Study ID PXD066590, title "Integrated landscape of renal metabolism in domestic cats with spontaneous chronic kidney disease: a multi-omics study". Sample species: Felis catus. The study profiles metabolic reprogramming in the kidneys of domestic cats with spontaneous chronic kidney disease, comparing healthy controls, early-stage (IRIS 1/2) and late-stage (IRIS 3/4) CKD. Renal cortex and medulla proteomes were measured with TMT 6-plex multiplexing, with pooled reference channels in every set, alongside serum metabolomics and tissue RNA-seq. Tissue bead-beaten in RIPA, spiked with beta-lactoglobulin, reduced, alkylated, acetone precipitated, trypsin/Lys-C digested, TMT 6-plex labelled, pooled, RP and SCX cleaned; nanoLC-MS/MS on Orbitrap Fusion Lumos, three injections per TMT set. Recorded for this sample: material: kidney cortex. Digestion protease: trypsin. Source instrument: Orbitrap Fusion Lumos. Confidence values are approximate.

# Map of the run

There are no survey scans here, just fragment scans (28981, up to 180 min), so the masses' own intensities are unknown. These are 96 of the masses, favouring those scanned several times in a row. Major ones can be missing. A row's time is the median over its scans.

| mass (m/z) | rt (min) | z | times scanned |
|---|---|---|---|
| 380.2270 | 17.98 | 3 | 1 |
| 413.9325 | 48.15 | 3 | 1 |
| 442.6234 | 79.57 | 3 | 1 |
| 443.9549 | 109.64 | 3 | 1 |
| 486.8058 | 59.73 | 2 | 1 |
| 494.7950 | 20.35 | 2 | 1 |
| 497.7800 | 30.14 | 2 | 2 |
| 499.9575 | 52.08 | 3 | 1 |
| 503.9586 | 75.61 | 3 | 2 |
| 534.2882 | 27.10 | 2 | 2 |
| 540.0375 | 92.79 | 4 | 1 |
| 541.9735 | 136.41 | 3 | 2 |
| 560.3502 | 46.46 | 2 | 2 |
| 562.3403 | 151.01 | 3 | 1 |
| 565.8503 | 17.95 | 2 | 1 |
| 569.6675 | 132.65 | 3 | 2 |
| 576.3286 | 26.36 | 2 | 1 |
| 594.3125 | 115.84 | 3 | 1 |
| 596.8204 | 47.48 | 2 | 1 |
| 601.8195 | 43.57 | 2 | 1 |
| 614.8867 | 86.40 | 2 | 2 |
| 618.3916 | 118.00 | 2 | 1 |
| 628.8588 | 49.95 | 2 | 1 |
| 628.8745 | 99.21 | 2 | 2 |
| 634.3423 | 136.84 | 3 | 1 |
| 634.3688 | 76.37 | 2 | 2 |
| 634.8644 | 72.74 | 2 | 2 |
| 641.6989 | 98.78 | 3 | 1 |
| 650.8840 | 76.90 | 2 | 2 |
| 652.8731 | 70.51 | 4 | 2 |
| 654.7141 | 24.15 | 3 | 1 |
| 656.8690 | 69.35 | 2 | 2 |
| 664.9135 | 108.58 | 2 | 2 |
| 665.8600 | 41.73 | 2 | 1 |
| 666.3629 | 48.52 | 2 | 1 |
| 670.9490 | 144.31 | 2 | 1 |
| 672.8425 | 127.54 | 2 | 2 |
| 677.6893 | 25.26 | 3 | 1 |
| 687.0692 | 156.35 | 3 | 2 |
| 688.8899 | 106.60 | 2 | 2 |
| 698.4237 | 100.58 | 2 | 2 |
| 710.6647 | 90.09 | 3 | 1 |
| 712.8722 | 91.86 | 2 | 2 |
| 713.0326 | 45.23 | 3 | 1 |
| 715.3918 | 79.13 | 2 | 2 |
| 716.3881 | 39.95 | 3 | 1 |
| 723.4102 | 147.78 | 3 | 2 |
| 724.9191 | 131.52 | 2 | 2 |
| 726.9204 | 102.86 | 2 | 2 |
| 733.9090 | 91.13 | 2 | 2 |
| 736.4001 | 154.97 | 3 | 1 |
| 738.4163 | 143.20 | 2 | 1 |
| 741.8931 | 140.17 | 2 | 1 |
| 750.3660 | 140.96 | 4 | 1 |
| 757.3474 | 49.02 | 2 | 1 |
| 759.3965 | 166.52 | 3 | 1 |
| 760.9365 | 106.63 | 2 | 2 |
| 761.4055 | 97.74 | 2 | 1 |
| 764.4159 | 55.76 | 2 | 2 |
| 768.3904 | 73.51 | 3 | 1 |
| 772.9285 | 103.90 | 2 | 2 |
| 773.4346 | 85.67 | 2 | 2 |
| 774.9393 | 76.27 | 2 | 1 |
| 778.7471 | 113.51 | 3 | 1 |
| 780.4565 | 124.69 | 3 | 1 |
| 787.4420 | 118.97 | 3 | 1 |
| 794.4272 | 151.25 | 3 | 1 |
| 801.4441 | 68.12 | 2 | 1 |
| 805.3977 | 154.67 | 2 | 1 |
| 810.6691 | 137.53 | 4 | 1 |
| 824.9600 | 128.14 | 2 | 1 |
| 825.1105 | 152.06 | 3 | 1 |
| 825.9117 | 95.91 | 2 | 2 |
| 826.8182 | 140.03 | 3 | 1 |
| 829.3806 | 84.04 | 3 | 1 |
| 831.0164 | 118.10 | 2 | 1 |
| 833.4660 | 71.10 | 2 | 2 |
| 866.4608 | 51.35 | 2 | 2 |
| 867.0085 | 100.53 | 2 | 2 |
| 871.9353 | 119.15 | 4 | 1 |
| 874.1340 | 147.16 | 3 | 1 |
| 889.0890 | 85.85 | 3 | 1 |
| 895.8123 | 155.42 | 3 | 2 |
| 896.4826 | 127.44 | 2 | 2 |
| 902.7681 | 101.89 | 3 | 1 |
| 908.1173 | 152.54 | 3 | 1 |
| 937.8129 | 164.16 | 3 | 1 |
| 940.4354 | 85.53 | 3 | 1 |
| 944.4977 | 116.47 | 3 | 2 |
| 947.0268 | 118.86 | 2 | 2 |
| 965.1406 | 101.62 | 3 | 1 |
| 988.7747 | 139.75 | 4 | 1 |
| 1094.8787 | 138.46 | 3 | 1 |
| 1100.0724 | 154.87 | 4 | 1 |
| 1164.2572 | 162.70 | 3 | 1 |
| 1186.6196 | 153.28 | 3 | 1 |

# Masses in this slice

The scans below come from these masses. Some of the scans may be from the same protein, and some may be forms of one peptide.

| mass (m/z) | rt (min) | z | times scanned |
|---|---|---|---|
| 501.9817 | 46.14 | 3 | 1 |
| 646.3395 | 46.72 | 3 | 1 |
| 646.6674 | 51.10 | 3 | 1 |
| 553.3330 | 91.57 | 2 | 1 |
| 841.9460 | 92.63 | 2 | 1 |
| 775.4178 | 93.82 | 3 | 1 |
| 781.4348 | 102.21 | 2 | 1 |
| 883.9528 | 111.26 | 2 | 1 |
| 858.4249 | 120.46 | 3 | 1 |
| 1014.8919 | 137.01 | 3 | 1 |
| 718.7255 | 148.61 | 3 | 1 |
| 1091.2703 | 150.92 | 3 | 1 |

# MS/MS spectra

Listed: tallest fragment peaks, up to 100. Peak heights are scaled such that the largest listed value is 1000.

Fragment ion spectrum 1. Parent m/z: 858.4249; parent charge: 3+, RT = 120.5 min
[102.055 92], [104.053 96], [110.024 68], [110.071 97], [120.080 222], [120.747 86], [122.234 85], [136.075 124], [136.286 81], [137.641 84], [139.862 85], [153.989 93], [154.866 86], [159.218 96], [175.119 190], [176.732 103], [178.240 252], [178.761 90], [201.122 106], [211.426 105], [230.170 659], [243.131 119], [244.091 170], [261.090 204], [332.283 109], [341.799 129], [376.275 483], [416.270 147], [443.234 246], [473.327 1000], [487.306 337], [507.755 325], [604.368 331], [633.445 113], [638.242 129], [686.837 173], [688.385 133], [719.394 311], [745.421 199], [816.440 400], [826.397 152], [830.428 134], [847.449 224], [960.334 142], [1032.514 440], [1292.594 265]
Assignment: (+229.16)-SVASNQSEMEFSSLQDMPK(+229.16) (99%)
Annotation: 473.327 = y2, 230.170 = intact tag, 376.275 = y1, 1032.514 = b8, 816.440 = b6, 487.306 = b3, 604.368 = y3, 719.394 = y4, 1292.594 = b10, 847.449 = y5, 120.080 = immonium F, 261.090 = internal EM, 244.091 = internal QD, 416.270 = b2, 830.428 = y5-NH3, 688.385 = b5, 201.122 = internal SL, 104.053 = immonium M, 102.055 = immonium E

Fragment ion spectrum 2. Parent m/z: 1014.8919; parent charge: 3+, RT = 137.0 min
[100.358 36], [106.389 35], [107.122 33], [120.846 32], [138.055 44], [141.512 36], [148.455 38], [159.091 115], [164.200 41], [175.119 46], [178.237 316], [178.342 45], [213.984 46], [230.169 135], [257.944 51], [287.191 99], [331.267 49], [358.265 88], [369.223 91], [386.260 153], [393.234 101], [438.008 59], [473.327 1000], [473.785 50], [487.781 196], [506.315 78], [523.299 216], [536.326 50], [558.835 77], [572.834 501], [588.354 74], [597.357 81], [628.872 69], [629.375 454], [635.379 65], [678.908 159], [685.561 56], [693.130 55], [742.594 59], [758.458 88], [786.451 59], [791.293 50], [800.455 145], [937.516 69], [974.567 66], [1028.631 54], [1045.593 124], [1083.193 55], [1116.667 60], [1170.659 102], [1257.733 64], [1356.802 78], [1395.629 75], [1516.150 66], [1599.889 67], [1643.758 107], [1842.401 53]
Assignment: (+229.16)-K(+229.16)EEEAVLVGGEWSPSLDGLDPK(+229.16) (90%)
Annotation: 473.327 = y2, 572.834 = b6^2, 629.375 = b7^2, 523.299 = b5^2, 487.781 = b4^2, 678.908 = b8^2, 800.455 = b11^2, 230.169 = intact tag, 1045.593 = b5, 159.091 = immonium W, 1170.659 = y9, 758.458 = y5, 358.265 = y1-H2O, 1356.802 = b8, 588.354 = y3, 1599.889 = b11, 1257.733 = b7

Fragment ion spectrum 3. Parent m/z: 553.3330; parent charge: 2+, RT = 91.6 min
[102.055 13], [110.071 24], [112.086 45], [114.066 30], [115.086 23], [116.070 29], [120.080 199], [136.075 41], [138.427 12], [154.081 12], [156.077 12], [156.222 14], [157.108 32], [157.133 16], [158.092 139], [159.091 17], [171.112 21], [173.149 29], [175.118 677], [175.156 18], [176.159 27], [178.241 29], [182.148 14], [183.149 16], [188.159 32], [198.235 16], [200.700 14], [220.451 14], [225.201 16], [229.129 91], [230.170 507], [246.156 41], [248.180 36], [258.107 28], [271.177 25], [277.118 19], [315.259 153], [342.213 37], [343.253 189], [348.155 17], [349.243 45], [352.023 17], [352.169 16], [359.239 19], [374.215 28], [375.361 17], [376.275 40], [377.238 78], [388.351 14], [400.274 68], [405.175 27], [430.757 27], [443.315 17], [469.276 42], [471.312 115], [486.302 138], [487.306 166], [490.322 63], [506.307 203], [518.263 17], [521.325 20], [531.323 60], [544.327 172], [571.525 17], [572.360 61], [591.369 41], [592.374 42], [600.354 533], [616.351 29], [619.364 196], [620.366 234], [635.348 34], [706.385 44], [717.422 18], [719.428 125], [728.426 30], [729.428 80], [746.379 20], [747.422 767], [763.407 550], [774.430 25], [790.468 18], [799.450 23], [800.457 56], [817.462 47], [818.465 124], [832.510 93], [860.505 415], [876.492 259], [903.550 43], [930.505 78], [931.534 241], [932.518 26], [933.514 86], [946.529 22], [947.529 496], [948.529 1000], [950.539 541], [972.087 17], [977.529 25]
Assignment: (+229.16)-IGAEFLAR (99%)
Annotation: 747.422 = b5, 175.118 = y1, 763.407 = y7, 600.354 = b4, 230.170 = intact tag, 860.505 = b6, 931.534 = b7, 506.307 = y4, 120.080 = immonium F, 343.253 = b1, 544.327 = prec-H2O^2, 315.259 = a1, 158.092 = y1-NH3, 719.428 = a5, 471.312 = b3, 832.510 = a6, 229.129 = y2-NH3, 400.274 = b2, 572.360 = a4, 112.086 = immonium R-NH3, 706.385 = y6, 903.550 = a7, 246.156 = y2, 342.213 = y3-NH3, 635.348 = y5, 157.108 = y1-H2O, 258.107 = internal GAE, 405.175 = internal GAEF, 746.379 = y7-NH3, 359.239 = y3, 277.118 = internal EF, 443.315 = a3, 348.155 = internal AEF, 102.055 = immonium E

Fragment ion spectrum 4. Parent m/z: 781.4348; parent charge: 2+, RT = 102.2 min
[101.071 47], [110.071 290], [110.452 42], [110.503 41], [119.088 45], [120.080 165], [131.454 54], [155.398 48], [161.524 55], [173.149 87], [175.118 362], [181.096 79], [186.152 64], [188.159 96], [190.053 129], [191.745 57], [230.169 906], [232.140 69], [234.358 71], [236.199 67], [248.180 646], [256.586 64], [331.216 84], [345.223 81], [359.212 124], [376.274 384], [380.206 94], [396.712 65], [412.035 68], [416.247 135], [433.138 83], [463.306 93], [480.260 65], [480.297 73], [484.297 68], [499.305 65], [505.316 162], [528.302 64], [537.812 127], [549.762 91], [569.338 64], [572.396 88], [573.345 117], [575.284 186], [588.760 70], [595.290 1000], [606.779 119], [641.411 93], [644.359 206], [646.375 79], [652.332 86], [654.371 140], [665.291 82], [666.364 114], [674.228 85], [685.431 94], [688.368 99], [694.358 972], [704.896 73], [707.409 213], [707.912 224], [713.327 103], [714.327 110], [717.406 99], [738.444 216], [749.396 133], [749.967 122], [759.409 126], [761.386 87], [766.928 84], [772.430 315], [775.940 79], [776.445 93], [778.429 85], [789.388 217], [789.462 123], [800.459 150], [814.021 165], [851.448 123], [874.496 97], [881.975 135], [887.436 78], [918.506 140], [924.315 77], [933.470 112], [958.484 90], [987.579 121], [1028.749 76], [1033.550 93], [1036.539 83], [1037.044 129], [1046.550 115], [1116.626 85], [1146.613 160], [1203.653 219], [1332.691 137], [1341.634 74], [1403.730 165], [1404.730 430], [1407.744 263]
Assignment: (+229.16)-ESEIASSLVLER (90%)
Annotation: 230.169 = intact tag, 175.118 = y1, 772.430 = prec-H2O^2, 1203.653 = y11, 575.284 = b3, 759.409 = b5, 359.212 = b1, 987.579 = y9, 1046.550 = b8, 933.470 = b7, 688.368 = b4, 874.496 = y8, 1116.626 = y10, 331.216 = a1
Likely co-fragmented peptide: (+229.16)-VC(+57.02)YHHGNNVDPEERDC(+57.02)PEAFSDIQDVQILGR [z=5] - 232.140 = y2, 345.223 = y3, 652.332 = b3, 685.431 = y6, 789.388 = b4, 800.459 = y7

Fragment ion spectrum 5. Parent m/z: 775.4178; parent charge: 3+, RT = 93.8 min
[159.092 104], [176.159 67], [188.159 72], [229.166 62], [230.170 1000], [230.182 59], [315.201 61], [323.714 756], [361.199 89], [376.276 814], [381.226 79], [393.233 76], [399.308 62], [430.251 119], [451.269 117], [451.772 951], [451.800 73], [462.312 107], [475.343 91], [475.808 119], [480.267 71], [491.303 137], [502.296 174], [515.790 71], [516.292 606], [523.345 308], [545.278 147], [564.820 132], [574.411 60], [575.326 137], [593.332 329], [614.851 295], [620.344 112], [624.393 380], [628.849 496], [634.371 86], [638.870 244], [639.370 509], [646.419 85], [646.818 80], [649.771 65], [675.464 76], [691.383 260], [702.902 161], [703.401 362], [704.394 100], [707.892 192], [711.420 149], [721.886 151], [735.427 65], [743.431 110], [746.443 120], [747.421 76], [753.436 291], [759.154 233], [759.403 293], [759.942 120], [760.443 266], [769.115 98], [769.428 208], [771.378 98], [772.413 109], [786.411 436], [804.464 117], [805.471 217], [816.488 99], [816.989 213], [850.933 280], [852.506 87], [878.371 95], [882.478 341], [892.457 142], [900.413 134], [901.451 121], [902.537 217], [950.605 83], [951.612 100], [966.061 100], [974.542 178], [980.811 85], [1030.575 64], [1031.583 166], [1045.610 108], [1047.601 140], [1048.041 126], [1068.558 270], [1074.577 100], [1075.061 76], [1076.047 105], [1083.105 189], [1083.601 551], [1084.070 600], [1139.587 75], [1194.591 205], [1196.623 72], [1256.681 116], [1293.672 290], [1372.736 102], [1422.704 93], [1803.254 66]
Assignment: (+229.16)-AEK(+229.16)DEPGAWEETFK(+229.16) (99%)
Annotation: 230.170 = intact tag, 451.772 = b4^2, 376.276 = y1, 516.292 = b5^2, 628.849 = b8^2, 786.411 = b10^2, 624.393 = y3, 882.478 = y5, 593.332 = b7^2, 523.345 = y2, 753.436 = y4, 1293.672 = y9, 850.933 = b11^2, 1068.558 = y6, 902.537 = b4, 1031.583 = b5, 721.886 = b9^2, 892.457 = b12-H2O^2, 564.820 = b6^2, 901.451 = b12^2, 430.251 = b2, 1256.681 = b8, 159.092 = immonium W, 1422.704 = y10, 1139.587 = y7, 1196.623 = y8, 735.427 = y4-H2O
Likely co-fragmented peptide: (+229.16)-YSLK(+229.16)PNDQILAEDK(+229.16) [z=3] - 480.267 = b2, 491.303 = y2, 620.344 = y3, 691.383 = y4, 804.464 = y5, 950.605 = b4, 1045.610 = y7

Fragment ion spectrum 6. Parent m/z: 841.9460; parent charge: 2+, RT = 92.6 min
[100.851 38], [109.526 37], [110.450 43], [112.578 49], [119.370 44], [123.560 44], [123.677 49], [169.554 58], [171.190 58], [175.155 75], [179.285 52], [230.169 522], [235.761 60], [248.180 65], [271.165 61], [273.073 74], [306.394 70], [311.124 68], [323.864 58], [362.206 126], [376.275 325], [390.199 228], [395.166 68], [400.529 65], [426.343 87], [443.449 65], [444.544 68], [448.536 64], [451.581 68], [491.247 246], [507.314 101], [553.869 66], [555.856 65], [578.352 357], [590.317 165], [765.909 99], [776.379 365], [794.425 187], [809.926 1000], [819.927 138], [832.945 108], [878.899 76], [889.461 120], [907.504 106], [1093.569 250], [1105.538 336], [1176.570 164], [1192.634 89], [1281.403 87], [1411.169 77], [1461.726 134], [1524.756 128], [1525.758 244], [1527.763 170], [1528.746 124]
Assignment: (+229.16)-C(+57.02)TVGEITDAMK(+229.16) (99%)
Annotation: 230.169 = intact tag, 776.379 = b5, 578.352 = y3, 1105.538 = b8, 376.275 = y1, 1093.569 = y8, 491.247 = b2, 390.199 = b1, 794.425 = y5, 590.317 = b3, 1176.570 = b9, 362.206 = a1, 889.461 = b6, 832.945 = prec-H2O^2, 907.504 = y6, 507.314 = y2, 1192.634 = y9

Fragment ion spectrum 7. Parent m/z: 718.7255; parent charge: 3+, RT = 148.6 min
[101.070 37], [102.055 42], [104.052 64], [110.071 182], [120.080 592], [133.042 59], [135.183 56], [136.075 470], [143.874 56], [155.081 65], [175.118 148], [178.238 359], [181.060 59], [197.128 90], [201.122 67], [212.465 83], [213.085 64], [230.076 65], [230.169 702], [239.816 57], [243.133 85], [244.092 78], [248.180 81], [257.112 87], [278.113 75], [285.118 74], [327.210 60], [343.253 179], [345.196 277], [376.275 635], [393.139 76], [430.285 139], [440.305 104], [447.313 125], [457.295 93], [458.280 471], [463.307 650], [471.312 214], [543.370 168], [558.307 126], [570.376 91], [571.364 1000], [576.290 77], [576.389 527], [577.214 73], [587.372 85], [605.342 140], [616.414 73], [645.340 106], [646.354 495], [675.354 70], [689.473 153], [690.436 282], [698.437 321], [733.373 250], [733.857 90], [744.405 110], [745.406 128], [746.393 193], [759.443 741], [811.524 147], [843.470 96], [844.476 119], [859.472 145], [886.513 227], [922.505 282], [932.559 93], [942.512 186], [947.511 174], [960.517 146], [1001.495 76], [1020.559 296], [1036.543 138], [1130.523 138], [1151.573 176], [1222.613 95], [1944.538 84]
Assignment: (+229.16)-LSSELYNDANELLSK(+229.16) (99%)
Annotation: 759.443 = b5, 230.169 = intact tag, 463.307 = y2, 376.275 = y1, 576.389 = y3, 646.354 = b4, 136.075 = immonium Y, 922.505 = b6, 746.393 = y11-NH3^2, 343.253 = b1, 1151.573 = b8, 689.473 = y4, 430.285 = b2, 1036.543 = b7, 1222.613 = b9, 932.559 = y6, 393.139 = internal YND, 102.055 = immonium E

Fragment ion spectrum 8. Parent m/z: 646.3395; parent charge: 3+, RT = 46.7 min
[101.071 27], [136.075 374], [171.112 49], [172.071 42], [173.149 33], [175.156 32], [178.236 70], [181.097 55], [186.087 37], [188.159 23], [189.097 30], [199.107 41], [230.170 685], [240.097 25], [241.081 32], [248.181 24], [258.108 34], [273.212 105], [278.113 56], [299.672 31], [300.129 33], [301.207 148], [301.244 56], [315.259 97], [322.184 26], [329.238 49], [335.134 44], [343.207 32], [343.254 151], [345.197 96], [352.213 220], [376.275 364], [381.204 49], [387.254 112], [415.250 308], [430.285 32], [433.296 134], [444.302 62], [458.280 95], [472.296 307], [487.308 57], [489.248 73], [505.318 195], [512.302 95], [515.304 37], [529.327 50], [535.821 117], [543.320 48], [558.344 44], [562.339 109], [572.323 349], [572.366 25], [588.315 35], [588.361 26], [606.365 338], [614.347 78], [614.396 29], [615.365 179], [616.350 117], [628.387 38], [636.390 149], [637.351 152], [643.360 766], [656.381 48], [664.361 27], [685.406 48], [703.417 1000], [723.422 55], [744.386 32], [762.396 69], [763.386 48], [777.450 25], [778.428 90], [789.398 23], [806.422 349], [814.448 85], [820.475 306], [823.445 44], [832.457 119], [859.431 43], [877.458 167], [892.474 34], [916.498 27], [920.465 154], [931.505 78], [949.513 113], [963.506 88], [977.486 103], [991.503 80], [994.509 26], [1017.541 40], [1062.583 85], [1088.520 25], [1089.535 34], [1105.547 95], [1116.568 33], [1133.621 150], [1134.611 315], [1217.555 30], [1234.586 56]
Assignment: (+229.16)-DINAYNGQEPTEK(+229.16) (99%)
Annotation: 703.417 = y4, 643.360 = b4, 230.170 = intact tag, 136.075 = immonium Y, 376.275 = y1, 806.422 = b5, 572.323 = b3, 606.365 = y3, 352.213 = y4^2, 505.318 = y2, 615.365 = a4, 920.465 = b6, 832.457 = y5, 977.486 = b7, 345.197 = b1, 1105.547 = b8, 458.280 = b2, 778.428 = a5, 814.448 = y5-H2O, 487.308 = y2-H2O, 1234.586 = b9, 278.113 = internal YN, 181.097 = internal PT-H2O, 171.112 = internal PT-CO, 685.406 = y4-H2O, 335.134 = internal YNG, 172.071 = internal NG, 199.107 = internal PT, 1017.541 = y7, 186.087 = internal NA, 892.474 = a6, 258.108 = internal QE, 300.129 = internal NGQ, 343.207 = y4-H2O^2, 430.285 = a2, 1217.555 = b9-NH3, 101.071 = immonium Q, 588.361 = y3-H2O, 240.097 = internal QE-H2O, 1088.520 = b8-NH3, 789.398 = b5-NH3

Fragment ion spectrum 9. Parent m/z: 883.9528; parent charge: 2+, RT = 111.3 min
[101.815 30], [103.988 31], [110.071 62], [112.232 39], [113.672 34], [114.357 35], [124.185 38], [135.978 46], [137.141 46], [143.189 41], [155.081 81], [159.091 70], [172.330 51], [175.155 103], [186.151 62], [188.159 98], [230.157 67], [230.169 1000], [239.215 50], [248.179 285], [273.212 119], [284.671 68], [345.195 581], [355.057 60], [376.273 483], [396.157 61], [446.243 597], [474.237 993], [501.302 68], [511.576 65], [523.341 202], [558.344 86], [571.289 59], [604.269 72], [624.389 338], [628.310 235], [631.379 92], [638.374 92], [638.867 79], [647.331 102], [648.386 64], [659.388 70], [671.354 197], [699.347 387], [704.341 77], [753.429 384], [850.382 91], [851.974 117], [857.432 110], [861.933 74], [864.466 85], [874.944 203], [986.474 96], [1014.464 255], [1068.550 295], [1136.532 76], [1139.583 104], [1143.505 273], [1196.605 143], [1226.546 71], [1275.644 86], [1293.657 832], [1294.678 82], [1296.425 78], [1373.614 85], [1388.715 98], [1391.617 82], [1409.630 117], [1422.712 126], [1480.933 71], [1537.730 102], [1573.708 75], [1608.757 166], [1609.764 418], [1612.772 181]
Against scan 5, this peptide measures about 557.34 Da lighter. Recurring here: that scan's y2, y3, y4, y6, y7, y8, y9 and y10. Moved by the same mass: that scan's b4 to 345.195 (b1 here), b5 to 474.237 (b2 here), b8 to 699.347 (b5 here).
Assignment: (+229.16)-DEPGAWEETFK(+229.16) (99%)
Annotation: 230.169 = intact tag, 474.237 = b2, 1293.657 = y9, 446.243 = a2, 345.195 = b1, 376.273 = y1, 699.347 = b5, 753.429 = y4, 624.389 = y3, 1068.550 = y6, 1143.505 = b8, 1014.464 = b7, 628.310 = b4, 874.944 = prec-H2O^2, 523.341 = y2, 671.354 = a5, 1196.605 = y8, 1422.712 = y10, 1139.583 = y7, 647.331 = y9^2, 986.474 = a7, 1275.644 = y9-H2O, 864.466 = y5-H2O, 1373.614 = b10-H2O, 1391.617 = b10, 155.081 = internal PG, 1226.546 = b9-H2O, 159.091 = immonium W, 571.289 = b3

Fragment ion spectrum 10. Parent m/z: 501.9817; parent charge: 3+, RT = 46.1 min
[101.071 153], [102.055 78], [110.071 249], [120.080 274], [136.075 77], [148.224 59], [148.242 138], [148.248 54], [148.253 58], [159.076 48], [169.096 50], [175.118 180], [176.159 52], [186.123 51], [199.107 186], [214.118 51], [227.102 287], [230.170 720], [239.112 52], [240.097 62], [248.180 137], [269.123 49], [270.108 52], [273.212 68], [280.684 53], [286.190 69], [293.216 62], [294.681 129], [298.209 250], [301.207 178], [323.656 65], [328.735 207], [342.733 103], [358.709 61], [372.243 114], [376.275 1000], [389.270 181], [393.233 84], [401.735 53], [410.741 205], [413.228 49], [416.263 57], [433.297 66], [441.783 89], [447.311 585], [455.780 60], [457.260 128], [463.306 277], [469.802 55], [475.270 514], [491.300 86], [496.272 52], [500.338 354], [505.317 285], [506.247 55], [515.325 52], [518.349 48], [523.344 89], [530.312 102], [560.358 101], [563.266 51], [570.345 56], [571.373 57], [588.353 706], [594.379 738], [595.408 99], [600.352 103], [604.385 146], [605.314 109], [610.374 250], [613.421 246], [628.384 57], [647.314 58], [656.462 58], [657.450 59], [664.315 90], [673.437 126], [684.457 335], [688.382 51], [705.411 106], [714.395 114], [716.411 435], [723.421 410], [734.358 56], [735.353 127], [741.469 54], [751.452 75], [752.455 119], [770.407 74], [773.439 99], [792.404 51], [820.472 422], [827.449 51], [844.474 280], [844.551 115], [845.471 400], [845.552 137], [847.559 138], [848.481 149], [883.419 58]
Assignment: AAK(+229.16)LAPEFAK(+229.16) (99%)
Annotation: 376.275 = y1, 594.379 = y3, 230.170 = intact tag, 447.311 = y2, 820.472 = y5, 723.421 = y4, 500.338 = b3, 684.457 = b5, 120.080 = immonium F, 298.209 = b4-H2O^2, 613.421 = b4, 410.741 = y5^2, 705.411 = y4-H2O, 342.733 = b5^2, 595.408 = b4-H2O, 102.055 = immonium E, 455.780 = b7^2, 656.462 = a5, 401.735 = y5-H2O^2

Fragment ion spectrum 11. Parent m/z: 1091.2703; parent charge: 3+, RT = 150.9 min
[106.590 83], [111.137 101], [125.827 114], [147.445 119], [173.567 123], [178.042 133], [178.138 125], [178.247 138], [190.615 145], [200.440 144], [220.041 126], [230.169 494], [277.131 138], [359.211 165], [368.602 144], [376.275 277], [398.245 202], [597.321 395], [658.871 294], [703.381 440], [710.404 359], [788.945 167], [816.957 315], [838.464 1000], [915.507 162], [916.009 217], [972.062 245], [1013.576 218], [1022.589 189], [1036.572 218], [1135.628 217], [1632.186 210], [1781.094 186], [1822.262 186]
Assignment: none found

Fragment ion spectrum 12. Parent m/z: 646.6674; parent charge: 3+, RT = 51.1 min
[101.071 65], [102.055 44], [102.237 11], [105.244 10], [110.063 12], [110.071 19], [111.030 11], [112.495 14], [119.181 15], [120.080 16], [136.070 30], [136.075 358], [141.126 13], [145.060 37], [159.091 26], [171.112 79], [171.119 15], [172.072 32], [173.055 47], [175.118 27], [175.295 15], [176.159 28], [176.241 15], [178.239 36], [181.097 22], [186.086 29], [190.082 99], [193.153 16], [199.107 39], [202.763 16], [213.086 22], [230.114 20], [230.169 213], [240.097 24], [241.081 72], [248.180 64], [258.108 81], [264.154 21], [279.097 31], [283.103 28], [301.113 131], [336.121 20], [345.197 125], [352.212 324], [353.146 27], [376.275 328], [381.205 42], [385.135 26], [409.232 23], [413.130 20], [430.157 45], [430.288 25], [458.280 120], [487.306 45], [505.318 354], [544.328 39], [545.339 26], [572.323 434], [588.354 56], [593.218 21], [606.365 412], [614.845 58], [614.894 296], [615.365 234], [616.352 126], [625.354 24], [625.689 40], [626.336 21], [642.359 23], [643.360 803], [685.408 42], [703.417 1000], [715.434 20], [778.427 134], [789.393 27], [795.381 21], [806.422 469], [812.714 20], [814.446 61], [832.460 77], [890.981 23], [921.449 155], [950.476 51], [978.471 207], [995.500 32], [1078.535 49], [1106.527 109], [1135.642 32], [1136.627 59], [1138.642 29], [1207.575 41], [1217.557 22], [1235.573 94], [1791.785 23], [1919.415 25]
Against scan 8, the neutral mass is about 0.98 Da heavier. The peaks in common include that scan's b4, b5, y1, y2, y3, y4, y4^2 and y5. Moved by the same mass: that scan's b6 to 921.449, b7 to 978.471, b8 to 1106.527, b9 to 1235.573.
Assignment: (+229.16)-DINAYN(+0.98)GQEPTEK(+229.16) (99%)
Annotation: 703.417 = y4, 643.360 = b4, 806.422 = b5, 572.323 = b3, 606.365 = y3, 136.075 = immonium Y, 505.318 = y2, 376.275 = y1, 352.212 = y4^2, 615.365 = a4, 230.169 = intact tag, 978.471 = b7, 921.449 = b6, 778.427 = a5, 301.113 = internal N(+0.98)GQ, 345.197 = b1, 458.280 = b2, 1106.527 = b8, 1235.573 = b9, 258.108 = internal QE, 171.112 = internal PT-CO, 832.460 = y5, 101.071 = immonium Q, 814.446 = y5-H2O, 588.354 = y3-H2O, 950.476 = a7, 1078.535 = a8, 173.055 = internal N(+0.98)G, 430.157 = internal N(+0.98)GQE, 487.306 = y2-H2O, 102.055 = immonium E, 685.408 = y4-H2O, 1207.575 = a9, 199.107 = internal PT, 544.328 = a3, 145.060 = internal N(+0.98)G-CO, 279.097 = internal YN(+0.98), 186.086 = internal NA, 789.393 = b5-NH3, 430.288 = a2, 240.097 = internal QE-H2O, 625.354 = b4-H2O, 181.097 = internal PT-H2O, 1217.557 = b9-H2O, 626.336 = b4-NH3, 230.114 = internal QE-CO, 336.121 = internal YN(+0.98)G

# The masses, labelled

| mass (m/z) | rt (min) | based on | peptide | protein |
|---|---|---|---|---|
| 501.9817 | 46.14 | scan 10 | AAK(+229.16)LAPEFAK(+229.16) | PRDX6 |
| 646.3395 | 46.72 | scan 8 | (+229.16)-DINAYNGQEPTEK(+229.16) | PRDX6 |
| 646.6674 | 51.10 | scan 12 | (+229.16)-DINAYN(+0.98)GQEPTEK(+229.16) | PRDX6 |
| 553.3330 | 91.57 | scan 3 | (+229.16)-IGAEFLAR | GOT1 |
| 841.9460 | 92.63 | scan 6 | (+229.16)-C(+57.02)TVGEITDAMK(+229.16) | MMUT |
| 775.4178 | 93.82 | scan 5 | (+229.16)-AEK(+229.16)DEPGAWEETFK(+229.16) | GANAB |
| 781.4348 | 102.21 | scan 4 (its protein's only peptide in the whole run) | (+229.16)-ESEIASSLVLER | SSBP1 (rests on one peptide) |
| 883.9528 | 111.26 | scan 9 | (+229.16)-DEPGAWEETFK(+229.16) | GANAB |
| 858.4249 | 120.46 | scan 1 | (+229.16)-SVASNQSEMEFSSLQDMPK(+229.16) | CCAR2 |
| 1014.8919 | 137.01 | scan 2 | (+229.16)-K(+229.16)EEEAVLVGGEWSPSLDGLDPK(+229.16) | CCAR2 |
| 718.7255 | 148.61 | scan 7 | (+229.16)-LSSELYNDANELLSK(+229.16) | C8A |
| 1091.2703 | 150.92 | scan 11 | unknown | - |

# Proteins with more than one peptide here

- Scans 1 and 2: 2 peptides of DBC1/CARP1 catalytically inactive NUDIX hydrolase domain-containing protein (CCAR2, A0ABI8A8M2). These scans cover residues 353-374 and 670-688 of its 918 residues.
- Scans 5 and 9: 2 peptides of Glucosidase II alpha subunit (GANAB, A0ABI8ARR4). These scans cover residues 218-231 of its 944 residues.
- Scans 8, 10 and 12: 2 peptides of Peroxiredoxin-6 (PRDX6, A0ABI7WDJ7). These scans cover residues 54-63 and 85-97 of its 224 residues.